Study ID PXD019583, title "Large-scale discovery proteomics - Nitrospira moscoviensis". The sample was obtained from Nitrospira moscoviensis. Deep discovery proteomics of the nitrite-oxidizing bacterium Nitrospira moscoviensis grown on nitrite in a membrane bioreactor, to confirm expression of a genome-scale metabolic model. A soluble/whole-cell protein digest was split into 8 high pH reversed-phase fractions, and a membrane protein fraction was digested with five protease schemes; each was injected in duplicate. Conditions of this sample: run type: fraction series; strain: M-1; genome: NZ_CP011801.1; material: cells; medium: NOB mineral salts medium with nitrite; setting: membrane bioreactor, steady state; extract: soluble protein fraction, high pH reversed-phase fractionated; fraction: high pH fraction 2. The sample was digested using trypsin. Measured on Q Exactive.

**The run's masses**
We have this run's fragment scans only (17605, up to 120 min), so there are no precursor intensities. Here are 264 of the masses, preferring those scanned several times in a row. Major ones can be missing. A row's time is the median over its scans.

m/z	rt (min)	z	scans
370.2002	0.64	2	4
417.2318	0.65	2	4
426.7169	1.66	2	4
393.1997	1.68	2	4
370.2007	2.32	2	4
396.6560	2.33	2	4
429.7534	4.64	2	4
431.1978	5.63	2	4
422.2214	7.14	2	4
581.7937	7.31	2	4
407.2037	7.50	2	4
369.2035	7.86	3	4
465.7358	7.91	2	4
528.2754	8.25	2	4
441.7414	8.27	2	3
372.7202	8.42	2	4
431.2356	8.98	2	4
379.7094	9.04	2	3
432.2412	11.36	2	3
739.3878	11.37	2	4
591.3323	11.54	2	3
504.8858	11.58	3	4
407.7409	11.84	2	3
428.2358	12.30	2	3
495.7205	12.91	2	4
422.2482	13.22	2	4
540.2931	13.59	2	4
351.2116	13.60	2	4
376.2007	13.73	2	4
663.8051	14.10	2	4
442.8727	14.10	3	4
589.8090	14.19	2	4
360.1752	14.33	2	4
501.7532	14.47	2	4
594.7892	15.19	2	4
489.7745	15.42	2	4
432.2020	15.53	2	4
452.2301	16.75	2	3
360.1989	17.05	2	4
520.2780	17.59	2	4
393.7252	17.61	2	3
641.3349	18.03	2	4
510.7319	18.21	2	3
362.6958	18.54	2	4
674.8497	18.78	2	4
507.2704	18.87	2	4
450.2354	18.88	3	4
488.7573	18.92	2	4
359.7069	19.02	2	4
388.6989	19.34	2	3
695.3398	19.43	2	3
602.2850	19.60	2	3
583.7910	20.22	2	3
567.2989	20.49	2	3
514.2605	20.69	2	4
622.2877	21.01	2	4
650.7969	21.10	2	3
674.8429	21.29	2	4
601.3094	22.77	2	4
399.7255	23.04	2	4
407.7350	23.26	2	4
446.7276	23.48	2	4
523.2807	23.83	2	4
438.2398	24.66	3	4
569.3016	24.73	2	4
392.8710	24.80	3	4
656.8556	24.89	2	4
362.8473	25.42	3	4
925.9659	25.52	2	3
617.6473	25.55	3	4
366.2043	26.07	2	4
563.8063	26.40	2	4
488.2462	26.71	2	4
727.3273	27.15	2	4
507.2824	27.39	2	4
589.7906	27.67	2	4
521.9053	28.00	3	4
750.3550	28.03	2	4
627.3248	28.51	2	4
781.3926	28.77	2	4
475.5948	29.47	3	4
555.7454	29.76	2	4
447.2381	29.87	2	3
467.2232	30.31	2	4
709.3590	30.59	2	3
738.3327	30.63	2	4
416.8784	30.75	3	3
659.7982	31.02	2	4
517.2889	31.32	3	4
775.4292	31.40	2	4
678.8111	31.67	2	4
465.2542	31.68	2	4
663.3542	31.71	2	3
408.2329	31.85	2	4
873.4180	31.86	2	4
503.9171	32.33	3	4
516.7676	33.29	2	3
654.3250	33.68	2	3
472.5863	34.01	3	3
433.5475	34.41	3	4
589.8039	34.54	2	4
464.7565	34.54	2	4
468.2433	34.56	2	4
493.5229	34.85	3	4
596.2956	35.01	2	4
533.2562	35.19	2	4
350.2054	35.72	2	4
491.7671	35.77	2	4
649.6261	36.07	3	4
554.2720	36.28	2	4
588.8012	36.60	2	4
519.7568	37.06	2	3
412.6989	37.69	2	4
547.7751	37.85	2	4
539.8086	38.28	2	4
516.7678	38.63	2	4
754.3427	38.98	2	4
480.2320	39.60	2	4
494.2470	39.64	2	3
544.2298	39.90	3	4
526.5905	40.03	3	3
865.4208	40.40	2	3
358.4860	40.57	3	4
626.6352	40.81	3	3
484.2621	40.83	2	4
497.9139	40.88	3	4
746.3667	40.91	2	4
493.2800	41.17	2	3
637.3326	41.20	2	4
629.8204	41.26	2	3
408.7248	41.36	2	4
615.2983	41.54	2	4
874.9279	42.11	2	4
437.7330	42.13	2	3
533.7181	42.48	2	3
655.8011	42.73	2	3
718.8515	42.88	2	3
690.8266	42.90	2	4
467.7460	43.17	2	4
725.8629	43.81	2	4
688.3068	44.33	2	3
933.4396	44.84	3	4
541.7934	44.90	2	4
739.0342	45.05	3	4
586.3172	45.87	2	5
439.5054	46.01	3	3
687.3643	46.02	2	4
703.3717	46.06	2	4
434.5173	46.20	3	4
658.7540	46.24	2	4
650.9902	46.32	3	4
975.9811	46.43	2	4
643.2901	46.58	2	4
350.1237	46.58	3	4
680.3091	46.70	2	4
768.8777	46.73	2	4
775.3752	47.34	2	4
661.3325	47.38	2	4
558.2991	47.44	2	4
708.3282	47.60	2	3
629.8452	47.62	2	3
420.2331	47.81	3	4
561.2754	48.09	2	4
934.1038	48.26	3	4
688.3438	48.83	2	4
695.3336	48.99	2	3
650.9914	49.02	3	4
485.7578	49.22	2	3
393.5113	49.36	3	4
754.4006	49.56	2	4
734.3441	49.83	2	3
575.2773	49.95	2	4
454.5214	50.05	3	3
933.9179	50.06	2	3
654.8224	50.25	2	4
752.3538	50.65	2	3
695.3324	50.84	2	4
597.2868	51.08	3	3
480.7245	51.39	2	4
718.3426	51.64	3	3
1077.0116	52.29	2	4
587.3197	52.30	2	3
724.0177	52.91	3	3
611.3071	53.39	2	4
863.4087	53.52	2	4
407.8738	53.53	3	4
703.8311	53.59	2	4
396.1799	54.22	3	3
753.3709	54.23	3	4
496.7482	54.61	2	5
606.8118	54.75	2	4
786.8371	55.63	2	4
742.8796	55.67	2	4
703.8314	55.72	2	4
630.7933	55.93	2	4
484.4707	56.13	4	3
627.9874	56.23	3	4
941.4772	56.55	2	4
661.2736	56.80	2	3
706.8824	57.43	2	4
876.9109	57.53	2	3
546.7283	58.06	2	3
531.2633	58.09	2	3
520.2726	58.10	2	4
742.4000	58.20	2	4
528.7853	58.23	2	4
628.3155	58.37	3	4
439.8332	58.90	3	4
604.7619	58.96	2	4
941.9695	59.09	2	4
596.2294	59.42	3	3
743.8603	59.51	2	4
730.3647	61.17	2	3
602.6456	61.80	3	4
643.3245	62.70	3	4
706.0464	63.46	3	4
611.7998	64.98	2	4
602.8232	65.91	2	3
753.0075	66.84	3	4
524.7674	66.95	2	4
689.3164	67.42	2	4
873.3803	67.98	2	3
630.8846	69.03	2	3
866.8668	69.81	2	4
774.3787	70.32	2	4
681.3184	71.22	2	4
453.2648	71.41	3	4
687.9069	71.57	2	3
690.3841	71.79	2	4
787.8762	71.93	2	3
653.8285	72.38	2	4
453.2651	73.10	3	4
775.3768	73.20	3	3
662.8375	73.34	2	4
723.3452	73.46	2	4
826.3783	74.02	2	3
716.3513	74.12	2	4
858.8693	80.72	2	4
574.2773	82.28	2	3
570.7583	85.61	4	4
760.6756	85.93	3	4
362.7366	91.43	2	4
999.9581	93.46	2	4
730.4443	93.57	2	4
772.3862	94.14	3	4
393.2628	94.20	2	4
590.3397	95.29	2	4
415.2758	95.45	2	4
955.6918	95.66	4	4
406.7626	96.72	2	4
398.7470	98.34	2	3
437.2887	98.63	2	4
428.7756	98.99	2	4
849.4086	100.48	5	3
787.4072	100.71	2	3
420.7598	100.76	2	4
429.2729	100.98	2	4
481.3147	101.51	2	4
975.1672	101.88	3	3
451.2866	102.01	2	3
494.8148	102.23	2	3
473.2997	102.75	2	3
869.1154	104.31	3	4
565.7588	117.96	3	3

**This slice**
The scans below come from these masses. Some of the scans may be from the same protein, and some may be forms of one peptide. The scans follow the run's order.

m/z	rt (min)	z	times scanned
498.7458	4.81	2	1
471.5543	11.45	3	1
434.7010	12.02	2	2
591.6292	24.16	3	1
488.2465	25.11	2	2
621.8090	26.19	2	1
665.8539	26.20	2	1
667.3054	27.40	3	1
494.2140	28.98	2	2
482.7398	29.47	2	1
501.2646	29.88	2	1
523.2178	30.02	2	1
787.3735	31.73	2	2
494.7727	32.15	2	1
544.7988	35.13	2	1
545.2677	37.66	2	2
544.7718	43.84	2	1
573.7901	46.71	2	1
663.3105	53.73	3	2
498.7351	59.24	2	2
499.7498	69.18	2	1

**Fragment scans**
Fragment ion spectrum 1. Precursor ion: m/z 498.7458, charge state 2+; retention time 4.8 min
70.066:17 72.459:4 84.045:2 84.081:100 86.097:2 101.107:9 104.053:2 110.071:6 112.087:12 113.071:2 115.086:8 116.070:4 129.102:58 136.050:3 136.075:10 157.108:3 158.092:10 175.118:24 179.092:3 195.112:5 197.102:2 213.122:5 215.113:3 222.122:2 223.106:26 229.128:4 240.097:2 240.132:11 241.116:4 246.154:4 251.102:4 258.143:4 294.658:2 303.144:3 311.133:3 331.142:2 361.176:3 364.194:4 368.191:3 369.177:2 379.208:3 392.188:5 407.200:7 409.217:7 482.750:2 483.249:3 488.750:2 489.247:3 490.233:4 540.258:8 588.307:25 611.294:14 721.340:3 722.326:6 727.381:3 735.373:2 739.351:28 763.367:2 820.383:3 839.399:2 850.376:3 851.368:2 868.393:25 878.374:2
Candidate sequences:
* KEQAMYAR (0.99)
Protein: Penicillin-binding protein activator LpoB (NITMOv2_3177, A0A0K2GF46)
Fragment ions:
70.066 17 n/a
72.459 4 n/a
84.045 2 E-H2O immonium
84.081 100 K-NH3 immonium
86.097 2 n/a
101.107 9 a1
104.053 2 M immonium
110.071 6 n/a
112.087 12 R-NH3 immonium
113.071 2 n/a
115.086 8 n/a
116.070 4 n/a
129.102 58 n/a
136.050 3 n/a
136.075 10 Y immonium
157.108 3 y1-H2O
158.092 10 y1-NH3
175.118 24 y1
179.092 3 n/a
195.112 5 n/a
197.102 2 n/a
213.122 5 n/a
215.113 3 n/a
222.122 2 n/a
223.106 26 n/a
229.128 4 y2-NH3
240.097 2 n/a
240.132 11 b2-H2O
241.116 4 b2-NH3
246.154 4 y2
251.102 4 n/a
258.143 4 b2
294.658 2 n/a
303.144 3 n/a
311.133 3 n/a
331.142 2 internal-QAM
361.176 3 n/a
364.194 4 n/a
368.191 3 b3-H2O
369.177 2 b3-NH3
379.208 3 n/a
392.188 5 y3-NH3
407.200 7 n/a
409.217 7 y3
482.750 2 n/a
483.249 3 n/a
488.750 2 n/a
489.247 3 n/a
490.233 4 precursor-NH3++
540.258 8 y4
588.307 25 n/a
611.294 14 y5
721.340 3 n/a
722.326 6 y6-NH3
727.381 3 n/a
735.373 2 n/a
739.351 28 y6
763.367 2 n/a
820.383 3 n/a
839.399 2 n/a
850.376 3 y7-H2O
851.368 2 y7-NH3
868.393 25 y7
878.374 2 n/a

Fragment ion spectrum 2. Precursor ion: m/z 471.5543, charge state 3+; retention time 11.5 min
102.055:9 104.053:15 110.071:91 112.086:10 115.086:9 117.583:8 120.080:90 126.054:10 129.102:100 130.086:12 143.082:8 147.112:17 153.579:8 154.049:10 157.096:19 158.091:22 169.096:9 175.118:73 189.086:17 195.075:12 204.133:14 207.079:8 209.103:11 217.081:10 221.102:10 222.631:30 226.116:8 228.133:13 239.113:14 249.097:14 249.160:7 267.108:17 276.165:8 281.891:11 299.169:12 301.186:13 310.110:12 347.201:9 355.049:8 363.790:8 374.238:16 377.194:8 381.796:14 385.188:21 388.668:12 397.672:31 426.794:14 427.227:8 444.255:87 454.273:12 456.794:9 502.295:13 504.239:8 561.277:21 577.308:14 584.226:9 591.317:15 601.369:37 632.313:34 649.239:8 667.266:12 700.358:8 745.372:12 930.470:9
Candidate sequences:
* SEEHTTHFPATR (0.99)
Protein: UPF0114 protein NITMOv2_0509 (NITMOv2_0509, A0A0K2G7P5)
Fragment ions:
102.055 9 E immonium
104.053 15 n/a
110.071 91 H immonium
112.086 10 R-NH3 immonium
115.086 9 n/a
117.583 8 n/a
120.080 90 F immonium
126.054 10 n/a
129.102 100 n/a
130.086 12 n/a
143.082 8 n/a
147.112 17 n/a
153.579 8 n/a
154.049 10 n/a
157.096 19 n/a
158.091 22 y1-NH3
169.096 9 internal-PA
175.118 73 y1
189.086 17 a2
195.075 12 n/a
204.133 14 n/a
207.079 8 n/a
209.103 11 n/a
217.081 10 b2
221.102 10 internal-HT-H2O
222.631 30 y4++
226.116 8 n/a
228.133 13 n/a
239.113 14 internal-HT
249.097 14 internal-EH-H2O
249.160 7 n/a
267.108 17 internal-EH
276.165 8 y2
281.891 11 n/a
299.169 12 n/a
301.186 13 n/a
310.110 12 n/a
347.201 9 y3
355.049 8 n/a
363.790 8 n/a
374.238 16 n/a
377.194 8 n/a
381.796 14 n/a
385.188 21 n/a
388.668 12 n/a
397.672 31 n/a
426.794 14 n/a
427.227 8 y4-NH3
444.255 87 y4
454.273 12 n/a
456.794 9 n/a
502.295 13 n/a
504.239 8 n/a
561.277 21 n/a
577.308 14 n/a
584.226 9 b5
591.317 15 y5
601.369 37 n/a
632.313 34 n/a
649.239 8 n/a
667.266 12 b6-H2O
700.358 8 n/a
745.372 12 n/a
930.470 9 y8

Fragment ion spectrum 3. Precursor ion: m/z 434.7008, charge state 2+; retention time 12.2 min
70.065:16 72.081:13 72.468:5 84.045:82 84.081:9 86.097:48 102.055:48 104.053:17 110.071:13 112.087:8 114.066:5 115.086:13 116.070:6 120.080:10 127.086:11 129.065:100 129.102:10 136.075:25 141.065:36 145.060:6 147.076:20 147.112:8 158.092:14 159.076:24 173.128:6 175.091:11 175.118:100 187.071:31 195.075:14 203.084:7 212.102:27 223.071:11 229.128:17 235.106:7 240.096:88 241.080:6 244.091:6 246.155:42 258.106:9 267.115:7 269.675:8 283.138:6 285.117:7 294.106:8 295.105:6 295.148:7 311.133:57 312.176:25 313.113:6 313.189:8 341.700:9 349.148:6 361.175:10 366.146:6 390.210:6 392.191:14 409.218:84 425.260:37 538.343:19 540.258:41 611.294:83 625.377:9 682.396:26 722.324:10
Against scan 1, the neutral mass is about 128.09 Da lighter. Shared peaks include that scan's y1, y2, y3, y4 and y5.
Candidate sequences:
* EQAMYAR (0.99)
Protein: Penicillin-binding protein activator LpoB (NITMOv2_3177, A0A0K2GF46)
Fragment ions:
70.065 16 n/a
72.081 13 n/a
72.468 5 n/a
84.045 82 E-H2O immonium
84.081 9 n/a
86.097 48 n/a
102.055 48 a1
104.053 17 M immonium
110.071 13 n/a
112.087 8 R-NH3 immonium
114.066 5 n/a
115.086 13 n/a
116.070 6 n/a
120.080 10 n/a
127.086 11 n/a
129.065 100 n/a
129.102 10 n/a
136.075 25 Y immonium
141.065 36 n/a
145.060 6 n/a
147.076 20 n/a
147.112 8 n/a
158.092 14 y1-NH3
159.076 24 n/a
173.128 6 n/a
175.091 11 internal-AM-CO
175.118 100 y1
187.071 31 n/a
195.075 14 n/a
203.084 7 internal-AM
212.102 27 n/a
223.071 11 n/a
229.128 17 y2-NH3
235.106 7 internal-YA
240.096 88 b2-H2O
241.080 6 b2-NH3
244.091 6 n/a
246.155 42 y2
258.106 9 b2
267.115 7 n/a
269.675 8 n/a
283.138 6 n/a
285.117 7 n/a
294.106 8 n/a
295.105 6 n/a
295.148 7 n/a
311.133 57 b3-H2O
312.176 25 n/a
313.113 6 n/a
313.189 8 n/a
341.700 9 n/a
349.148 6 n/a
361.175 10 n/a
366.146 6 internal-AMY
390.210 6 n/a
392.191 14 y3-NH3
409.218 84 y3
425.260 37 n/a
538.343 19 n/a
540.258 41 y4
611.294 83 y5
625.377 9 n/a
682.396 26 n/a
722.324 10 y6-NH3

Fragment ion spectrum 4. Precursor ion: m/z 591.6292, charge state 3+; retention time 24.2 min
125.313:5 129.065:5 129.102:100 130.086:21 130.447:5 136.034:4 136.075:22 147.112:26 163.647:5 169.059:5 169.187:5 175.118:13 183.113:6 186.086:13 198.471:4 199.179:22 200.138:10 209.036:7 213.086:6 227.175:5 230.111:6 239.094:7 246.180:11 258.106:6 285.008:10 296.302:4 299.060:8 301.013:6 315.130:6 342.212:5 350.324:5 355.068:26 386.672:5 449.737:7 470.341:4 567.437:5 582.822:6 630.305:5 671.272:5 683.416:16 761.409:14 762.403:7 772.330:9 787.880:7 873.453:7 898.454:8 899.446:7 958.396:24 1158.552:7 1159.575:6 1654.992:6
Candidate sequences:
* AKGQETPYHGTDELVK (0.90)
Protein: DNA gyrase subunit B (gyrB, A0A0K2G792)
Fragment ions:
125.313 5 n/a
129.065 5 n/a
129.102 100 y1-H2O
130.086 21 y1-NH3
130.447 5 n/a
136.034 4 n/a
136.075 22 Y immonium
147.112 26 y1
163.647 5 n/a
169.059 5 n/a
169.187 5 n/a
175.118 13 n/a
183.113 6 b2-NH3
186.086 13 n/a
198.471 4 n/a
199.179 22 n/a
200.138 10 b2
209.036 7 n/a
213.086 6 n/a
227.175 5 n/a
230.111 6 n/a
239.094 7 n/a
246.180 11 y2
258.106 6 n/a
285.008 10 n/a
296.302 4 n/a
299.060 8 n/a
301.013 6 n/a
315.130 6 internal-GQE
342.212 5 n/a
350.324 5 n/a
355.068 26 n/a
386.672 5 n/a
449.737 7 y8++
470.341 4 n/a
567.437 5 n/a
582.822 6 n/a
630.305 5 y11++
671.272 5 internal-PYHGTD
683.416 16 n/a
761.409 14 y7
762.403 7 n/a
772.330 9 n/a
787.880 7 n/a
873.453 7 n/a
898.454 8 y8
899.446 7 n/a
958.396 24 n/a
1158.552 7 y10
1159.575 6 n/a
1654.992 6 n/a

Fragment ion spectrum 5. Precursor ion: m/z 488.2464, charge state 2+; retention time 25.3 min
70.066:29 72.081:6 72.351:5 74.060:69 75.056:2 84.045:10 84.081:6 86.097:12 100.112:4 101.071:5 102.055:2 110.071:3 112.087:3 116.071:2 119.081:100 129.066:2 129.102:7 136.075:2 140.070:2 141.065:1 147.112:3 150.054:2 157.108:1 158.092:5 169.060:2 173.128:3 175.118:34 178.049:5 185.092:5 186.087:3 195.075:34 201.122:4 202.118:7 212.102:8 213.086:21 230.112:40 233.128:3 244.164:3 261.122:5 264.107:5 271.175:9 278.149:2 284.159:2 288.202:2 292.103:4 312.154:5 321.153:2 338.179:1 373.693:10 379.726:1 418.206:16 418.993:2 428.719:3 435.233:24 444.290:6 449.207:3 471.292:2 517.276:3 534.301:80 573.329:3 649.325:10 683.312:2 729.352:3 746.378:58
Candidate sequences:
* TQPDVPYR (0.99)
Protein: Uncharacterized protein (NITMOv2_0686, A0A0K2G937)
Fragment ions:
70.066 29 P immonium
72.081 6 V immonium
72.351 5 n/a
74.060 69 a1
75.056 2 n/a
84.045 10 Q-NH3 immonium
84.081 6 n/a
86.097 12 n/a
100.112 4 n/a
101.071 5 Q immonium
102.055 2 n/a
110.071 3 n/a
112.087 3 R-NH3 immonium
116.071 2 n/a
119.081 100 n/a
129.066 2 n/a
129.102 7 n/a
136.075 2 Y immonium
140.070 2 n/a
141.065 1 n/a
147.112 3 n/a
150.054 2 n/a
157.108 1 y1-H2O
158.092 5 y1-NH3
169.060 2 n/a
173.128 3 n/a
175.118 34 y1
178.049 5 n/a
185.092 5 n/a
186.087 3 n/a
195.075 34 n/a
201.122 4 n/a
202.118 7 a2
212.102 8 b2-H2O
213.086 21 b2-NH3
230.112 40 b2
233.128 3 internal-PY-CO
244.164 3 n/a
261.122 5 internal-PY
264.107 5 n/a
271.175 9 n/a
278.149 2 n/a
284.159 2 n/a
288.202 2 n/a
292.103 4 n/a
312.154 5 internal-PDV
321.153 2 y2-NH3
338.179 1 y2
373.693 10 y6++
379.726 1 n/a
418.206 16 y3-NH3
418.993 2 n/a
428.719 3 y7-H2O++
435.233 24 y3
444.290 6 n/a
449.207 3 n/a
471.292 2 n/a
517.276 3 y4-NH3
534.301 80 y4
573.329 3 n/a
649.325 10 y5
683.312 2 n/a
729.352 3 y6-NH3
746.378 58 y6

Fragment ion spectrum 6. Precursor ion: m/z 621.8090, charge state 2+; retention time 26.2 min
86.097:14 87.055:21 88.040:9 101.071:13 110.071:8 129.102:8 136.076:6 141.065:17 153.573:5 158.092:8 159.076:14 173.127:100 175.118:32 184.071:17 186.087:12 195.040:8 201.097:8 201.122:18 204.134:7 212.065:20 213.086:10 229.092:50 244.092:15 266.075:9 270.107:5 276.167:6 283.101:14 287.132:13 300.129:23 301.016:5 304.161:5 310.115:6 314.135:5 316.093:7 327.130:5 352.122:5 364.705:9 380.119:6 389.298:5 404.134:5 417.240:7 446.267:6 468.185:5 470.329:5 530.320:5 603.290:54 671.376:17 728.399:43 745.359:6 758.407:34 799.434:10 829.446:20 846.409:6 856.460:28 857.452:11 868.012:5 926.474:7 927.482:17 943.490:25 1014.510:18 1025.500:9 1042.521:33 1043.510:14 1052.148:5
Candidate sequences:
* NNANAGGNILER (0.99)
Protein: Cation efflux system protein CzcA (czcA, A0A0K2GHG2)
Fragment ions:
86.097 14 L/I immonium
87.055 21 a1
88.040 9 n/a
101.071 13 n/a
110.071 8 n/a
129.102 8 n/a
136.076 6 n/a
141.065 17 n/a
153.573 5 n/a
158.092 8 y1-NH3
159.076 14 n/a
173.127 100 n/a
175.118 32 y1
184.071 17 n/a
186.087 12 internal-AGG
195.040 8 n/a
201.097 8 a2
201.122 18 n/a
204.134 7 n/a
212.065 20 b2-NH3
213.086 10 n/a
229.092 50 b2
244.092 15 n/a
266.075 9 n/a
270.107 5 n/a
276.167 6 n/a
283.101 14 b3-NH3
287.132 13 y2-NH3
300.129 23 b3
301.016 5 n/a
304.161 5 y2
310.115 6 n/a
314.135 5 n/a
316.093 7 n/a
327.130 5 n/a
352.122 5 n/a
364.705 9 n/a
380.119 6 n/a
389.298 5 n/a
404.134 5 n/a
417.240 7 y3
446.267 6 n/a
468.185 5 b5-NH3
470.329 5 n/a
530.320 5 y4
603.290 54 n/a
671.376 17 n/a
728.399 43 n/a
745.359 6 n/a
758.407 34 y7
799.434 10 n/a
829.446 20 y8
846.409 6 n/a
856.460 28 n/a
857.452 11 n/a
868.012 5 n/a
926.474 7 y9-NH3
927.482 17 n/a
943.490 25 y9
1014.510 18 n/a
1025.500 9 n/a
1042.521 33 n/a
1043.510 14 n/a
1052.148 5 n/a

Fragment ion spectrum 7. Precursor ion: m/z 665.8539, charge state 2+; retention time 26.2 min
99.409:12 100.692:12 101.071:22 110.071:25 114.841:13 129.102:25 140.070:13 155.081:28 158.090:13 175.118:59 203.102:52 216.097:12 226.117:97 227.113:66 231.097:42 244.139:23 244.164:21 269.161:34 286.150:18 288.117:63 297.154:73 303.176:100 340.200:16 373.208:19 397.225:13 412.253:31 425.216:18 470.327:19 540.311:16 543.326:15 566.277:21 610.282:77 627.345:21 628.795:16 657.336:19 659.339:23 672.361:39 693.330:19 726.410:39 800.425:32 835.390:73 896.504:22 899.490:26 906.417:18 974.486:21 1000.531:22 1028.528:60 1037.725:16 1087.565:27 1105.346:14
Candidate sequences:
* SRLSVEQVEQR (0.99)
Protein: Uncharacterized protein (NITMOv2_0686, A0A0K2G937)
Fragment ions:
99.409 12 n/a
100.692 12 n/a
101.071 22 Q immonium
110.071 25 n/a
114.841 13 n/a
129.102 25 n/a
140.070 13 n/a
155.081 28 n/a
158.090 13 y1-NH3
175.118 59 y1
203.102 52 n/a
216.097 12 n/a
226.117 97 n/a
227.113 66 b2-NH3
231.097 42 n/a
244.139 23 b2
244.164 21 n/a
269.161 34 n/a
286.150 18 y2-NH3
288.117 63 n/a
297.154 73 n/a
303.176 100 y2
340.200 16 b3-NH3
373.208 19 n/a
397.225 13 n/a
412.253 31 n/a
425.216 18 n/a
470.327 19 n/a
540.311 16 n/a
543.326 15 b5
566.277 21 n/a
610.282 77 n/a
627.345 21 n/a
628.795 16 n/a
657.336 19 precursor-NH3++
659.339 23 y5
672.361 39 b6
693.330 19 n/a
726.410 39 n/a
800.425 32 b7
835.390 73 n/a
896.504 22 n/a
899.490 26 b8
906.417 18 n/a
974.486 21 y8
1000.531 22 a9
1028.528 60 b9
1037.725 16 n/a
1087.565 27 y9
1105.346 14 n/a

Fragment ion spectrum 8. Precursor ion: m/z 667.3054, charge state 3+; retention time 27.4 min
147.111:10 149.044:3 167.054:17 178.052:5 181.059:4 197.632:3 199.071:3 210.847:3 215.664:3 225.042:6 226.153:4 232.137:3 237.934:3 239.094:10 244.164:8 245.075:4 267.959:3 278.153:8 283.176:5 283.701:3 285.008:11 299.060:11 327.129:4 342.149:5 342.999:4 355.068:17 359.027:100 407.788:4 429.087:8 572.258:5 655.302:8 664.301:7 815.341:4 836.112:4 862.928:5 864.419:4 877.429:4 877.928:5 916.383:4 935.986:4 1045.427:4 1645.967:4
Candidate sequences:
* EDTQKAPGKETGADYMMK (0.90)
Protein: Penicillin-binding protein activator LpoB (NITMOv2_3177, A0A0K2GF46)
Fragment ions:
147.111 10 y1
149.044 3 n/a
167.054 17 n/a
178.052 5 n/a
181.059 4 n/a
197.632 3 n/a
199.071 3 n/a
210.847 3 n/a
215.664 3 n/a
225.042 6 n/a
226.153 4 n/a
232.137 3 n/a
237.934 3 n/a
239.094 10 n/a
244.164 8 n/a
245.075 4 b2
267.959 3 n/a
278.153 8 y2
283.176 5 n/a
283.701 3 n/a
285.008 11 n/a
299.060 11 n/a
327.129 4 n/a
342.149 5 n/a
342.999 4 n/a
355.068 17 n/a
359.027 100 n/a
407.788 4 n/a
429.087 8 n/a
572.258 5 y4
655.302 8 b6-H2O
664.301 7 y12++
815.341 4 y7
836.112 4 n/a
862.928 5 n/a
864.419 4 n/a
877.429 4 n/a
877.928 5 n/a
916.383 4 y8
935.986 4 n/a
1045.427 4 y9
1645.967 4 n/a

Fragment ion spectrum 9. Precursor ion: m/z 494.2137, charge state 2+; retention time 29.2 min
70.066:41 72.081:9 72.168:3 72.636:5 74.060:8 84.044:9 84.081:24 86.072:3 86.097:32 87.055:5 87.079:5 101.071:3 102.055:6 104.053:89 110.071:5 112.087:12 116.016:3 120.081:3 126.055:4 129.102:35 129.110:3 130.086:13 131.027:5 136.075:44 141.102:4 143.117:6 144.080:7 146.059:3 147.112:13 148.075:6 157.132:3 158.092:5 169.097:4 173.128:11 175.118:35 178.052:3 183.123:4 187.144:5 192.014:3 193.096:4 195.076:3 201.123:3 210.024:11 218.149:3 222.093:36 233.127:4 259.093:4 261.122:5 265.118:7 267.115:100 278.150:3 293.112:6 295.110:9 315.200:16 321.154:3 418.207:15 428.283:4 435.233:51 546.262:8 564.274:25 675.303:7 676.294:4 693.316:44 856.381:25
Candidate sequences:
* MYEEPYR (0.99)
Protein: Putative Proteasome, alpha subunit (NITMOv2_0804, A0A0K2G8P9)
Fragment ions:
70.066 41 P immonium
72.081 9 n/a
72.168 3 n/a
72.636 5 n/a
74.060 8 n/a
84.044 9 E-H2O immonium
84.081 24 n/a
86.072 3 n/a
86.097 32 n/a
87.055 5 n/a
87.079 5 n/a
101.071 3 n/a
102.055 6 E immonium
104.053 89 M immonium
110.071 5 n/a
112.087 12 R-NH3 immonium
116.016 3 n/a
120.081 3 n/a
126.055 4 n/a
129.102 35 n/a
129.110 3 n/a
130.086 13 n/a
131.027 5 n/a
136.075 44 Y immonium
141.102 4 n/a
143.117 6 n/a
144.080 7 n/a
146.059 3 n/a
147.112 13 n/a
148.075 6 n/a
157.132 3 n/a
158.092 5 y1-NH3
169.097 4 n/a
173.128 11 n/a
175.118 35 y1
178.052 3 n/a
183.123 4 n/a
187.144 5 n/a
192.014 3 n/a
193.096 4 n/a
195.076 3 n/a
201.123 3 n/a
210.024 11 n/a
218.149 3 n/a
222.093 36 n/a
233.127 4 internal-PY-CO
259.093 4 internal-EE
261.122 5 internal-PY
265.118 7 internal-YE-CO
267.115 100 a2
278.150 3 n/a
293.112 6 internal-YE
295.110 9 b2
315.200 16 n/a
321.154 3 y2-NH3
418.207 15 y3-NH3
428.283 4 n/a
435.233 51 y3
546.262 8 y4-H2O
564.274 25 y4
675.303 7 y5-H2O
676.294 4 y5-NH3
693.316 44 y5
856.381 25 y6

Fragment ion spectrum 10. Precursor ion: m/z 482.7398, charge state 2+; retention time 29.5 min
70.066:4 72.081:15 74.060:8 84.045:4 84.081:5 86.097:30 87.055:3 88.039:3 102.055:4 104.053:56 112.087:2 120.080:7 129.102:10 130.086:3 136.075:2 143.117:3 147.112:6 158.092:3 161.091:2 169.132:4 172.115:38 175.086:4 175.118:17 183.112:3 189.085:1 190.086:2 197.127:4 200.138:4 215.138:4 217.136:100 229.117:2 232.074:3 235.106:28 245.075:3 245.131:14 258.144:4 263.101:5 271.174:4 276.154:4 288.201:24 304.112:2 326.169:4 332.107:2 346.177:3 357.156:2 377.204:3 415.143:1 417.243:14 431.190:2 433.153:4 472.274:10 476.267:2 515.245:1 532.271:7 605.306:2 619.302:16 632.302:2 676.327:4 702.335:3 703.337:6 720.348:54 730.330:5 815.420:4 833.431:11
Candidate sequences:
* MLTSDEIR (0.99)
Protein: DNA gyrase subunit B (gyrB, A0A0K2G792)
Fragment ions:
70.066 4 n/a
72.081 15 n/a
74.060 8 T immonium
84.045 4 E-H2O immonium
84.081 5 n/a
86.097 30 L/I immonium
87.055 3 n/a
88.039 3 D immonium
102.055 4 E immonium
104.053 56 M immonium
112.087 2 R-NH3 immonium
120.080 7 n/a
129.102 10 n/a
130.086 3 n/a
136.075 2 n/a
143.117 3 n/a
147.112 6 n/a
158.092 3 y1-NH3
161.091 2 internal-TS-CO
169.132 4 n/a
172.115 38 n/a
175.086 4 n/a
175.118 17 y1
183.112 3 n/a
189.085 1 internal-TS
190.086 2 n/a
197.127 4 internal-LT-H2O
200.138 4 n/a
215.138 4 internal-LT
217.136 100 a2
229.117 2 n/a
232.074 3 n/a
235.106 28 n/a
245.075 3 internal-DE
245.131 14 b2
258.144 4 n/a
263.101 5 n/a
271.174 4 y2-NH3
276.154 4 n/a
288.201 24 y2
304.112 2 internal-TSD
326.169 4 n/a
332.107 2 internal-SDE
346.177 3 b3
357.156 2 n/a
377.204 3 n/a
415.143 1 n/a
417.243 14 y3
431.190 2 n/a
433.153 4 internal-TSDE
472.274 10 n/a
476.267 2 n/a
515.245 1 y4-NH3
532.271 7 y4
605.306 2 n/a
619.302 16 y5
632.302 2 n/a
676.327 4 n/a
702.335 3 y6-H2O
703.337 6 n/a
720.348 54 y6
730.330 5 n/a
815.420 4 y7-H2O
833.431 11 y7

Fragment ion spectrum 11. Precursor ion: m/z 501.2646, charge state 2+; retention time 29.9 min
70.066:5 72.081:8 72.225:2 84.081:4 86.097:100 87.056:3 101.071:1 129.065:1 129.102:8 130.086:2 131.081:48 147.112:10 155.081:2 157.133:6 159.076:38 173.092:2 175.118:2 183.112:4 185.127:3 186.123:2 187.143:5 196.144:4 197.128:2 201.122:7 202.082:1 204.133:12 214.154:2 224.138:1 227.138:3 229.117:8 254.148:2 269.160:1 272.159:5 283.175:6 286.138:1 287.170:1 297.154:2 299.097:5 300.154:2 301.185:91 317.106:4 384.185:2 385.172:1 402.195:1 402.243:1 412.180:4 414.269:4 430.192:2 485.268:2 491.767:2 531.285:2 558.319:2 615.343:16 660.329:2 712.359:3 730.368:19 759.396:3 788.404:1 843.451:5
Candidate sequences:
* SALDGGSLPGK (0.99)
Protein: DNA gyrase subunit B (gyrB, A0A0K2G792)
Fragment ions:
70.066 5 P immonium
72.081 8 n/a
72.225 2 n/a
84.081 4 K-NH3 immonium
86.097 100 L/I immonium
87.056 3 n/a
101.071 1 n/a
129.065 1 n/a
129.102 8 y1-H2O
130.086 2 y1-NH3
131.081 48 a2
147.112 10 y1
155.081 2 internal-PG
157.133 6 internal-AL-CO
159.076 38 b2
173.092 2 n/a
175.118 2 n/a
183.112 4 internal-SL-H2O
185.127 3 internal-AL
186.123 2 y2-H2O
187.143 5 n/a
196.144 4 n/a
197.128 2 n/a
201.122 7 internal-SL
202.082 1 internal-GGS
204.133 12 y2
214.154 2 n/a
224.138 1 n/a
227.138 3 n/a
229.117 8 internal-LD
254.148 2 b3-H2O
269.160 1 n/a
272.159 5 b3
283.175 6 y3-H2O
286.138 1 internal-LDG
287.170 1 n/a
297.154 2 n/a
299.097 5 n/a
300.154 2 internal-ALD
301.185 91 y3
317.106 4 internal-DGGS
384.185 2 n/a
385.172 1 n/a
402.195 1 n/a
402.243 1 n/a
412.180 4 n/a
414.269 4 y4
430.192 2 n/a
485.268 2 n/a
491.767 2 n/a
531.285 2 n/a
558.319 2 y6
615.343 16 y7
660.329 2 n/a
712.359 3 y8-H2O
730.368 19 y8
759.396 3 n/a
788.404 1 n/a
843.451 5 y9

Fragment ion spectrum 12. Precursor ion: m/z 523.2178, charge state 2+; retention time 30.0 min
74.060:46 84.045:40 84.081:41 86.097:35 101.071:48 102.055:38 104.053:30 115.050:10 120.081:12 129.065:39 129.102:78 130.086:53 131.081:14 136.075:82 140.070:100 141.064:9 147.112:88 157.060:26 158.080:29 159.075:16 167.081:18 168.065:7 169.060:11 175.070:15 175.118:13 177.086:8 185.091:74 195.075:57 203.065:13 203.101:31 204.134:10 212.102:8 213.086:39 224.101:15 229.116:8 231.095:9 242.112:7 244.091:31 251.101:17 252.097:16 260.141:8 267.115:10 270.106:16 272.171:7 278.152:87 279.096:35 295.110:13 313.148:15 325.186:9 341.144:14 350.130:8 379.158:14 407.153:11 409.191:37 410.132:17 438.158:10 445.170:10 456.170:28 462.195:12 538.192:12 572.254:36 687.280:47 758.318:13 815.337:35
Compared with scan 8, this peptide measures about 954.47 Da lighter. Shared peaks include that scan's y1, y2, y4 and y7.
Candidate sequences:
* ETGADYMMK (0.99)
Protein: Penicillin-binding protein activator LpoB (NITMOv2_3177, A0A0K2GF46)
Fragment ions:
74.060 46 T immonium
84.045 40 E-H2O immonium
84.081 41 K-NH3 immonium
86.097 35 n/a
101.071 48 n/a
102.055 38 a1
104.053 30 M immonium
115.050 10 n/a
120.081 12 n/a
129.065 39 n/a
129.102 78 y1-H2O
130.086 53 y1-NH3
131.081 14 n/a
136.075 82 Y immonium
140.070 100 n/a
141.064 9 n/a
147.112 88 y1
157.060 26 n/a
158.080 29 n/a
159.075 16 n/a
167.081 18 n/a
168.065 7 n/a
169.060 11 n/a
175.070 15 n/a
175.118 13 n/a
177.086 8 n/a
185.091 74 n/a
195.075 57 n/a
203.065 13 n/a
203.101 31 a2
204.134 10 n/a
212.102 8 n/a
213.086 39 b2-H2O
224.101 15 n/a
229.116 8 n/a
231.095 9 b2
242.112 7 n/a
244.091 31 internal-GAD
251.101 17 n/a
252.097 16 n/a
260.141 8 y2-H2O
267.115 10 n/a
270.106 16 b3-H2O
272.171 7 n/a
278.152 87 y2
279.096 35 n/a
295.110 13 n/a
313.148 15 n/a
325.186 9 n/a
341.144 14 b4-H2O
350.130 8 internal-ADY
379.158 14 n/a
407.153 11 internal-GADY
409.191 37 y3
410.132 17 internal-DYM
438.158 10 n/a
445.170 10 n/a
456.170 28 b5-H2O
462.195 12 n/a
538.192 12 n/a
572.254 36 y4
687.280 47 y5
758.318 13 y6
815.337 35 y7

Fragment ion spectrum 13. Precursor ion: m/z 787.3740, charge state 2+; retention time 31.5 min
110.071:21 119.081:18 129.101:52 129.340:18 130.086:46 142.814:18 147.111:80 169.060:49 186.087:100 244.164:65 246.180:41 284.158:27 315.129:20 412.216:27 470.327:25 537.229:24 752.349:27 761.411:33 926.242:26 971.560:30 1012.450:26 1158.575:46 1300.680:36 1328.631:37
Relative to scan 4, the neutral mass is about 199.13 Da lighter. The peaks in common include scan 4's y1, y2 and y10.
Candidate sequences:
* GQETPYHGTDELVK (0.90)
Protein: DNA gyrase subunit B (gyrB, A0A0K2G792)
Fragment ions:
110.071 21 H immonium
119.081 18 n/a
129.101 52 y1-H2O
129.340 18 n/a
130.086 46 y1-NH3
142.814 18 n/a
147.111 80 y1
169.060 49 b2-NH3
186.087 100 b2
244.164 65 n/a
246.180 41 y2
284.158 27 n/a
315.129 20 b3
412.216 27 n/a
470.327 25 n/a
537.229 24 n/a
752.349 27 n/a
761.411 33 n/a
926.242 26 n/a
971.560 30 n/a
1012.450 26 n/a
1158.575 46 y10
1300.680 36 n/a
1328.631 37 n/a

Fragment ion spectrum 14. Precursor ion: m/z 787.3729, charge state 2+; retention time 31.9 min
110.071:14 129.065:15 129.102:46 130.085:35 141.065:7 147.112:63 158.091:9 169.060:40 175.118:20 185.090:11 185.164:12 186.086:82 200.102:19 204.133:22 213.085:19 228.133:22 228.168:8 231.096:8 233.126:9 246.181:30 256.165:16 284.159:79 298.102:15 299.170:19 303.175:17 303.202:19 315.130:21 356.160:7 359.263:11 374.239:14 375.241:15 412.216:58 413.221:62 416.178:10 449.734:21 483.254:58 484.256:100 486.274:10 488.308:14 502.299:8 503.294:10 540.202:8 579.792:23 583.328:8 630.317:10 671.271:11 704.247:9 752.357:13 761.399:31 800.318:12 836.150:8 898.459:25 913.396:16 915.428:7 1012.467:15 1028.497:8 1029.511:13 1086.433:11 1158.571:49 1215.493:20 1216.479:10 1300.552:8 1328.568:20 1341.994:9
The same precursor as scan 13 and at about the same time. The peaks in common include scan 13's b2, b3, y1, y2 and y10.
Candidate sequences:
* GQETPYHGTDELVK (0.99)
Protein: DNA gyrase subunit B (gyrB, A0A0K2G792)
Fragment ions:
110.071 14 H immonium
129.065 15 n/a
129.102 46 y1-H2O
130.085 35 y1-NH3
141.065 7 n/a
147.112 63 y1
158.091 9 a2
169.060 40 b2-NH3
175.118 20 n/a
185.090 11 n/a
185.164 12 n/a
186.086 82 b2
200.102 19 n/a
204.133 22 n/a
213.085 19 n/a
228.133 22 n/a
228.168 8 y2-H2O
231.096 8 n/a
233.126 9 n/a
246.181 30 y2
256.165 16 n/a
284.159 79 n/a
298.102 15 b3-NH3
299.170 19 n/a
303.175 17 n/a
303.202 19 n/a
315.130 21 b3
356.160 7 n/a
359.263 11 y3
374.239 14 n/a
375.241 15 n/a
412.216 58 n/a
413.221 62 n/a
416.178 10 b4
449.734 21 y8++
483.254 58 n/a
484.256 100 n/a
486.274 10 n/a
488.308 14 y4
502.299 8 n/a
503.294 10 n/a
540.202 8 n/a
579.792 23 y10++
583.328 8 n/a
630.317 10 y11++
671.271 11 internal-PYHGTD
704.247 9 n/a
752.357 13 n/a
761.399 31 y7
800.318 12 n/a
836.150 8 n/a
898.459 25 y8
913.396 16 n/a
915.428 7 n/a
1012.467 15 n/a
1028.497 8 n/a
1029.511 13 n/a
1086.433 11 b10
1158.571 49 y10
1215.493 20 b11
1216.479 10 n/a
1300.552 8 n/a
1328.568 20 b12
1341.994 9 n/a

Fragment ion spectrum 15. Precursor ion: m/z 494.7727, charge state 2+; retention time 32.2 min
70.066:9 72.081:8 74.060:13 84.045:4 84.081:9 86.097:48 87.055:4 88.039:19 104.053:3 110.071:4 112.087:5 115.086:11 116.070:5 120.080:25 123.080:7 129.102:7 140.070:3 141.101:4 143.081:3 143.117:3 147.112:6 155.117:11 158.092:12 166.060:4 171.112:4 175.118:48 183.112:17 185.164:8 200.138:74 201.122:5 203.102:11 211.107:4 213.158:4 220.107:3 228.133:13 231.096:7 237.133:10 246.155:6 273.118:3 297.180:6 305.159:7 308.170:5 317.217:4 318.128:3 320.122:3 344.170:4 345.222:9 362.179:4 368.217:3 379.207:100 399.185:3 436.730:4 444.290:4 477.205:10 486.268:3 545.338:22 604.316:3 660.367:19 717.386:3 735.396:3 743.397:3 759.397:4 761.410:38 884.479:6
Candidate sequences:
* NLTDTVVAR (0.99)
Protein: Antitoxin FitA-like ribbon-helix-helix domain-containing protein (NITMOv2_2790, A0A0K2GEA6)
Fragment ions:
70.066 9 n/a
72.081 8 V immonium
74.060 13 T immonium
84.045 4 n/a
84.081 9 n/a
86.097 48 L/I immonium
87.055 4 a1
88.039 19 D immonium
104.053 3 n/a
110.071 4 n/a
112.087 5 R-NH3 immonium
115.086 11 n/a
116.070 5 n/a
120.080 25 n/a
123.080 7 n/a
129.102 7 n/a
140.070 3 n/a
141.101 4 n/a
143.081 3 n/a
143.117 3 internal-VA-CO
147.112 6 n/a
155.117 11 n/a
158.092 12 y1-NH3
166.060 4 n/a
171.112 4 internal-VA
175.118 48 y1
183.112 17 internal-TV-H2O
185.164 8 n/a
200.138 74 a2
201.122 5 internal-TV
203.102 11 n/a
211.107 4 b2-NH3
213.158 4 n/a
220.107 3 n/a
228.133 13 b2
231.096 7 n/a
237.133 10 n/a
246.155 6 y2
273.118 3 n/a
297.180 6 n/a
305.159 7 n/a
308.170 5 n/a
317.217 4 n/a
318.128 3 internal-TDT
320.122 3 n/a
344.170 4 n/a
345.222 9 y3
362.179 4 n/a
368.217 3 n/a
379.207 100 n/a
399.185 3 n/a
436.730 4 n/a
444.290 4 y4
477.205 10 n/a
486.268 3 n/a
545.338 22 y5
604.316 3 n/a
660.367 19 y6
717.386 3 n/a
735.396 3 n/a
743.397 3 b7
759.397 4 n/a
761.410 38 y7
884.479 6 n/a

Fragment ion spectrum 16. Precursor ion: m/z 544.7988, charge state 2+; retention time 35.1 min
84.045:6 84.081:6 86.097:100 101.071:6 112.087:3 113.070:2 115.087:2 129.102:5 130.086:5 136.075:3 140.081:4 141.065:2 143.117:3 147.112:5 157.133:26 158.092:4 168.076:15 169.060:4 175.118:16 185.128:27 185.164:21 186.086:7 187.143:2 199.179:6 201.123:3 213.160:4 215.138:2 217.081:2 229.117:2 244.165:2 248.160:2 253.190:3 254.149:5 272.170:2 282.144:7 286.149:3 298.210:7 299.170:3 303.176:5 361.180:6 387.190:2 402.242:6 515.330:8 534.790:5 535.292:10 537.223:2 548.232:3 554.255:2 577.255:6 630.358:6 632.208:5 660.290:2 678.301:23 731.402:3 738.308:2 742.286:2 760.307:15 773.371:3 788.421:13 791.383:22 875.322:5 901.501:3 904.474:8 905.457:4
Candidate sequences:
* ALILTSEGER (0.99)
Protein: Stomatin-like protein 2 (Stoml, A0A0K2GK56)
Fragment ions:
84.045 6 E-H2O immonium
84.081 6 n/a
86.097 100 L/I immonium
101.071 6 n/a
112.087 3 R-NH3 immonium
113.070 2 n/a
115.087 2 n/a
129.102 5 n/a
130.086 5 n/a
136.075 3 n/a
140.081 4 n/a
141.065 2 n/a
143.117 3 n/a
147.112 5 n/a
157.133 26 a2
158.092 4 y1-NH3
168.076 15 n/a
169.060 4 n/a
175.118 16 y1
185.128 27 b2
185.164 21 n/a
186.086 7 n/a
187.143 2 internal-LT-CO
199.179 6 n/a
201.123 3 n/a
213.160 4 n/a
215.138 2 internal-LT
217.081 2 internal-SE
229.117 2 n/a
244.165 2 n/a
248.160 2 n/a
253.190 3 n/a
254.149 5 n/a
272.170 2 n/a
282.144 7 n/a
286.149 3 y2-H2O
298.210 7 b3
299.170 3 n/a
303.176 5 n/a
361.180 6 y3
387.190 2 y7-H2O++
402.242 6 n/a
515.330 8 n/a
534.790 5 n/a
535.292 10 n/a
537.223 2 n/a
548.232 3 n/a
554.255 2 n/a
577.255 6 y5
630.358 6 n/a
632.208 5 n/a
660.290 2 y6-H2O
678.301 23 y6
731.402 3 n/a
738.308 2 n/a
742.286 2 n/a
760.307 15 n/a
773.371 3 y7-H2O
788.421 13 n/a
791.383 22 y7
875.322 5 n/a
901.501 3 n/a
904.474 8 y8
905.457 4 n/a

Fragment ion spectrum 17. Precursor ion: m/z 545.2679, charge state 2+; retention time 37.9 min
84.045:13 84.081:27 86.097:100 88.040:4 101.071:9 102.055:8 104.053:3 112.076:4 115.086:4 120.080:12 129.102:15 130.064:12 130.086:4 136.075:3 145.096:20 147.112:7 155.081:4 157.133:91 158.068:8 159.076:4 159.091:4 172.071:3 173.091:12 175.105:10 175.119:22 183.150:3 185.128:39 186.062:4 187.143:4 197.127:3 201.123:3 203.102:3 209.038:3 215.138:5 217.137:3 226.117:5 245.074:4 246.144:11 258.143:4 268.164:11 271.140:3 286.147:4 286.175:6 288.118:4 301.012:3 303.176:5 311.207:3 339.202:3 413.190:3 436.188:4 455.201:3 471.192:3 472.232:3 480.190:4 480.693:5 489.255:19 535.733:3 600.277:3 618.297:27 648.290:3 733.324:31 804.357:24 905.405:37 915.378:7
Candidate sequences:
* ALTADEWQR (0.99)
Protein: Putative Proteasome, alpha subunit (NITMOv2_0804, A0A0K2G8P9)
Fragment ions:
84.045 13 E-H2O immonium
84.081 27 n/a
86.097 100 L/I immonium
88.040 4 D immonium
101.071 9 Q immonium
102.055 8 E immonium
104.053 3 n/a
112.076 4 n/a
115.086 4 n/a
120.080 12 n/a
129.102 15 n/a
130.064 12 n/a
130.086 4 n/a
136.075 3 n/a
145.096 20 internal-TA-CO
147.112 7 n/a
155.081 4 internal-TA-H2O
157.133 91 a2
158.068 8 n/a
159.076 4 n/a
159.091 4 W immonium
172.071 3 n/a
173.091 12 internal-TA
175.105 10 n/a
175.119 22 y1
183.150 3 n/a
185.128 39 b2
186.062 4 n/a
187.143 4 internal-LT-CO
197.127 3 internal-LT-H2O
201.123 3 n/a
203.102 3 n/a
209.038 3 n/a
215.138 5 internal-LT
217.137 3 n/a
226.117 5 n/a
245.074 4 internal-DE
246.144 11 n/a
258.143 4 n/a
268.164 11 b3-H2O
271.140 3 n/a
286.147 4 y2-NH3
286.175 6 b3
288.118 4 internal-TAD
301.012 3 n/a
303.176 5 y2
311.207 3 n/a
339.202 3 b4-H2O
413.190 3 n/a
436.188 4 n/a
455.201 3 n/a
471.192 3 n/a
472.232 3 b5
480.190 4 n/a
480.693 5 n/a
489.255 19 y3
535.733 3 n/a
600.277 3 n/a
618.297 27 y4
648.290 3 n/a
733.324 31 y5
804.357 24 y6
905.405 37 y7
915.378 7 n/a

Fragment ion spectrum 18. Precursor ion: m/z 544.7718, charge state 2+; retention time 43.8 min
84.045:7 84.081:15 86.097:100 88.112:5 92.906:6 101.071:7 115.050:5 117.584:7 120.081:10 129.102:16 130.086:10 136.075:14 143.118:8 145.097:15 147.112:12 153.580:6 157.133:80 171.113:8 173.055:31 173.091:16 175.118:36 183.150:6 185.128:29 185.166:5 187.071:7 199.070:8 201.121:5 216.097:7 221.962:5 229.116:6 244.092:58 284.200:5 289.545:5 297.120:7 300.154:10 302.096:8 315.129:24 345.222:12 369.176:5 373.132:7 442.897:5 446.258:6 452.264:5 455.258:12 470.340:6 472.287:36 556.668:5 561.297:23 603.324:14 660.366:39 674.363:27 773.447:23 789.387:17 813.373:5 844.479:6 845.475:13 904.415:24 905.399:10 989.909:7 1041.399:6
Candidate sequences:
* ALDDAMPTVR (0.99)
Protein: HEAT repeat domain-containing protein (NITMOv2_1181, A0A0K2GAI1)
Fragment ions:
84.045 7 n/a
84.081 15 n/a
86.097 100 L/I immonium
88.112 5 n/a
92.906 6 n/a
101.071 7 n/a
115.050 5 n/a
117.584 7 n/a
120.081 10 n/a
129.102 16 n/a
130.086 10 n/a
136.075 14 n/a
143.118 8 n/a
145.097 15 n/a
147.112 12 n/a
153.580 6 n/a
157.133 80 a2
171.113 8 n/a
173.055 31 n/a
173.091 16 n/a
175.118 36 y1
183.150 6 n/a
185.128 29 b2
185.166 5 n/a
187.071 7 internal-DA
199.070 8 n/a
201.121 5 internal-TV
216.097 7 n/a
221.962 5 n/a
229.116 6 internal-LD
244.092 58 n/a
284.200 5 n/a
289.545 5 n/a
297.120 7 n/a
300.154 10 b3
302.096 8 internal-DDA
315.129 24 n/a
345.222 12 n/a
369.176 5 n/a
373.132 7 n/a
442.897 5 n/a
446.258 6 n/a
452.264 5 n/a
455.258 12 y4-NH3
470.340 6 n/a
472.287 36 y4
556.668 5 n/a
561.297 23 n/a
603.324 14 y5
660.366 39 n/a
674.363 27 y6
773.447 23 n/a
789.387 17 y7
813.373 5 n/a
844.479 6 n/a
845.475 13 n/a
904.415 24 y8
905.399 10 n/a
989.909 7 n/a
1041.399 6 n/a
Probably mixed in: DGAALVSEGIR, 2+, precursor 544.29. Ions: b2 173.06, b3 244.09, b4 315.13, y3 345.22, y5 561.30, y6 660.37, y7 773.45, y8 844.48

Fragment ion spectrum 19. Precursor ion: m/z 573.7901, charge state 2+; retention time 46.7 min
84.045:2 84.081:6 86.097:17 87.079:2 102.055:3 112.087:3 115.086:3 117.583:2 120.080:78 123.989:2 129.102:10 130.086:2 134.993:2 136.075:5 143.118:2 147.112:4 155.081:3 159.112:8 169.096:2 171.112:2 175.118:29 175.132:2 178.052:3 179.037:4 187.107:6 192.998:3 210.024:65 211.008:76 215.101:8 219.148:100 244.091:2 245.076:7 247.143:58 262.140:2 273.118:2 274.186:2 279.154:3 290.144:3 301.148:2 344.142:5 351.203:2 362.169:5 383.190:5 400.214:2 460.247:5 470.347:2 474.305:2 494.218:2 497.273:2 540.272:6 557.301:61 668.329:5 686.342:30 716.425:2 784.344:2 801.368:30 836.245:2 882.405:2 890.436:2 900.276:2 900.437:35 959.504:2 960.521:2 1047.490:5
Candidate sequences:
* VFVDEPGLDR (0.99)
Protein: DNA gyrase subunit B (gyrB, A0A0K2G792)
Fragment ions:
84.045 2 E-H2O immonium
84.081 6 n/a
86.097 17 L/I immonium
87.079 2 n/a
102.055 3 E immonium
112.087 3 R-NH3 immonium
115.086 3 n/a
117.583 2 n/a
120.080 78 F immonium
123.989 2 n/a
129.102 10 n/a
130.086 2 n/a
134.993 2 n/a
136.075 5 n/a
143.118 2 internal-GL-CO
147.112 4 n/a
155.081 3 internal-PG
159.112 8 n/a
169.096 2 n/a
171.112 2 internal-GL
175.118 29 y1
175.132 2 n/a
178.052 3 n/a
179.037 4 n/a
187.107 6 internal-VD-CO
192.998 3 n/a
210.024 65 n/a
211.008 76 n/a
215.101 8 internal-VD
219.148 100 a2
244.091 2 n/a
245.076 7 internal-DE
247.143 58 b2
262.140 2 n/a
273.118 2 y2-NH3
274.186 2 n/a
279.154 3 y5++
290.144 3 y2
301.148 2 n/a
344.142 5 internal-VDE
351.203 2 n/a
362.169 5 internal-FVD
383.190 5 internal-PGLD
400.214 2 n/a
460.247 5 y4
470.347 2 n/a
474.305 2 n/a
494.218 2 n/a
497.273 2 n/a
540.272 6 y5-NH3
557.301 61 y5
668.329 5 y6-H2O
686.342 30 y6
716.425 2 n/a
784.344 2 y7-NH3
801.368 30 y7
836.245 2 n/a
882.405 2 n/a
890.436 2 n/a
900.276 2 n/a
900.437 35 y8
959.504 2 n/a
960.521 2 n/a
1047.490 5 n/a

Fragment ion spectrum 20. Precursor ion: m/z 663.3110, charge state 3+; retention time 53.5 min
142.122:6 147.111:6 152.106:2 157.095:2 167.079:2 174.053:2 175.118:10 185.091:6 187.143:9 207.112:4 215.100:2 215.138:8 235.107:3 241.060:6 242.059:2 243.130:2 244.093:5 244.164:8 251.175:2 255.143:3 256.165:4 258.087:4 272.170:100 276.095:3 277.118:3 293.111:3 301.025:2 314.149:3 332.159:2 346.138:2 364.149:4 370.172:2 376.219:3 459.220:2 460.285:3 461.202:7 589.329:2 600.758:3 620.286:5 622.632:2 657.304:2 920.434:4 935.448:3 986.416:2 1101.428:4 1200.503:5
Candidate sequences:
* LTPSFEIVDDEEHQSNK (0.90)
Protein: DNA gyrase subunit B (gyrB, A0A0K2G792)
Fragment ions:
142.122 6 n/a
147.111 6 y1
152.106 2 n/a
157.095 2 n/a
167.079 2 n/a
174.053 2 n/a
175.118 10 n/a
185.091 6 n/a
187.143 9 a2
207.112 4 n/a
215.100 2 n/a
215.138 8 b2
235.107 3 n/a
241.060 6 n/a
242.059 2 n/a
243.130 2 n/a
244.093 5 n/a
244.164 8 n/a
251.175 2 n/a
255.143 3 n/a
256.165 4 n/a
258.087 4 n/a
272.170 100 n/a
276.095 3 n/a
277.118 3 n/a
293.111 3 n/a
301.025 2 n/a
314.149 3 n/a
332.159 2 n/a
346.138 2 n/a
364.149 4 n/a
370.172 2 n/a
376.219 3 n/a
459.220 2 y4-NH3
460.285 3 n/a
461.202 7 n/a
589.329 2 n/a
600.758 3 y10++
620.286 5 n/a
622.632 2 n/a
657.304 2 y11++
920.434 4 n/a
935.448 3 n/a
986.416 2 y8
1101.428 4 y9
1200.503 5 y10

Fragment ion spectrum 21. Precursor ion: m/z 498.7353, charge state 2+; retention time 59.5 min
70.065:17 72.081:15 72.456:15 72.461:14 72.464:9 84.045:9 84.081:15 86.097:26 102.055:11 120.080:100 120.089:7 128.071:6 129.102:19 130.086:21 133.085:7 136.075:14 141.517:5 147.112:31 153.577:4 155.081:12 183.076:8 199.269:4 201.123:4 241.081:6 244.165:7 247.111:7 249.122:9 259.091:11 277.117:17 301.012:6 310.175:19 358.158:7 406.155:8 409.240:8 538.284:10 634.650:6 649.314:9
Candidate sequences:
* [-17.0265]-QAFEEVYK (0.99)
Protein: Putative Proteasome, alpha subunit (NITMOv2_0804, A0A0K2G8P9)
Fragment ions:
70.065 17 n/a
72.081 15 V immonium
72.456 15 n/a
72.461 14 n/a
72.464 9 n/a
84.045 9 a1
84.081 15 K-NH3 immonium
86.097 26 n/a
102.055 11 E immonium
120.080 100 F immonium
120.089 7 n/a
128.071 6 n/a
129.102 19 y1-H2O
130.086 21 y1-NH3
133.085 7 n/a
136.075 14 Y immonium
141.517 5 n/a
147.112 31 y1
153.577 4 n/a
155.081 12 a2
183.076 8 b2
199.269 4 n/a
201.123 4 n/a
241.081 6 internal-EE-H2O
244.165 7 n/a
247.111 7 n/a
249.122 9 internal-FE-CO
259.091 11 internal-EE
277.117 17 internal-FE
301.012 6 n/a
310.175 19 y2
358.158 7 internal-EEV
406.155 8 n/a
409.240 8 y3
538.284 10 y4
634.650 6 n/a
649.314 9 y5-H2O

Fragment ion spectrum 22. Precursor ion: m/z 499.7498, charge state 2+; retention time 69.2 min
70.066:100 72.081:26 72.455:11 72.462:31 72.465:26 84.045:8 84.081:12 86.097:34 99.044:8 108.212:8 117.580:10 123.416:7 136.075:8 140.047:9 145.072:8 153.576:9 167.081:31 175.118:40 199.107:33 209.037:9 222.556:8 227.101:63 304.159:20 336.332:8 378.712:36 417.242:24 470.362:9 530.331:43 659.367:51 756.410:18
Candidate sequences:
* [-17.0265]-QMPELIER (0.99)
Protein: DNA gyrase subunit B (gyrB, A0A0K2G792)
Fragment ions:
70.066 100 P immonium
72.081 26 n/a
72.455 11 n/a
72.462 31 n/a
72.465 26 n/a
84.045 8 a1
84.081 12 n/a
86.097 34 L/I immonium
99.044 8 n/a
108.212 8 n/a
117.580 10 n/a
123.416 7 n/a
136.075 8 n/a
140.047 9 n/a
145.072 8 n/a
153.576 9 n/a
167.081 31 n/a
175.118 40 y1
199.107 33 internal-PE-CO
209.037 9 n/a
222.556 8 n/a
227.101 63 internal-PE
304.159 20 y2
336.332 8 n/a
378.712 36 y6++
417.242 24 y3
470.362 9 n/a
530.331 43 y4
659.367 51 y5
756.410 18 n/a

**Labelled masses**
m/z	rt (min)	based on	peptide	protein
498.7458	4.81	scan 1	KEQAMYAR	Penicillin-binding protein activator LpoB (A0A0K2GF46)
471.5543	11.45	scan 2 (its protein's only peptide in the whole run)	SEEHTTHFPATR	UPF0114 protein NITMOv2_0509 (A0A0K2G7P5) (rests on one peptide)
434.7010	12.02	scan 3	EQAMYAR	Penicillin-binding protein activator LpoB (A0A0K2GF46)
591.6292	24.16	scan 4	AKGQETPYHGTDELVK	gyrB
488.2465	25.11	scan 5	TQPDVPYR	Uncharacterized protein (A0A0K2G937)
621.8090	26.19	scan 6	NNANAGGNILER	czcA
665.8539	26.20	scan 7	SRLSVEQVEQR	Uncharacterized protein (A0A0K2G937)
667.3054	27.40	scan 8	EDTQKAPGKETGADYMMK	Penicillin-binding protein activator LpoB (A0A0K2GF46)
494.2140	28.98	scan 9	MYEEPYR	Putative Proteasome, alpha subunit (A0A0K2G8P9)
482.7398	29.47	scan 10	MLTSDEIR	gyrB
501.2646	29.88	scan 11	SALDGGSLPGK	gyrB
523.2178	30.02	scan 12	ETGADYMMK	Penicillin-binding protein activator LpoB (A0A0K2GF46)
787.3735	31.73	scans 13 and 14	GQETPYHGTDELVK	gyrB
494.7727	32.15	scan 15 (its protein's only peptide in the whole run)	NLTDTVVAR	Antitoxin FitA-like ribbon-helix-helix domain-containing protein (A0A0K2GEA6) (rests on one peptide)
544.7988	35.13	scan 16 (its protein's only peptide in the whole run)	ALILTSEGER	Stoml (rests on one peptide)
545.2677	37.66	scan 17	ALTADEWQR	Putative Proteasome, alpha subunit (A0A0K2G8P9)
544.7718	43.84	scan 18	ALDDAMPTVR	HEAT repeat domain-containing protein (A0A0K2GAI1)
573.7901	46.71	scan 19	VFVDEPGLDR	gyrB
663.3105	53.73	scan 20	LTPSFEIVDDEEHQSNK	gyrB
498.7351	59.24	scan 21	[-17.0265]-QAFEEVYK	Putative Proteasome, alpha subunit (A0A0K2G8P9)
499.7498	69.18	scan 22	[-17.0265]-QMPELIER	gyrB

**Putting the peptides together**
- Scans 1, 3, 8 and 12: 4 peptides of Penicillin-binding protein activator LpoB (NITMOv2_3177, A0A0K2GF46). These scans cover residues 127-152 of its 203 residues.
- Scans 4, 10, 11, 13, 14, 19, 20 and 22: 7 peptides of DNA gyrase subunit B (gyrB, A0A0K2G792). These scans cover residues 404-414, 469-476, 535-542, 627-636, 663-679 and 727-742 of its 822 residues.
- Scans 5 and 7: 2 peptides of Uncharacterized protein (NITMOv2_0686, A0A0K2G937). These scans cover residues 21-31 and 81-88 of its 138 residues.
- Scans 9, 17 and 21: 3 peptides of Putative Proteasome, alpha subunit (NITMOv2_0804, A0A0K2G8P9). These scans cover residues 1-7, 107-114 and 252-260 of its 272 residues.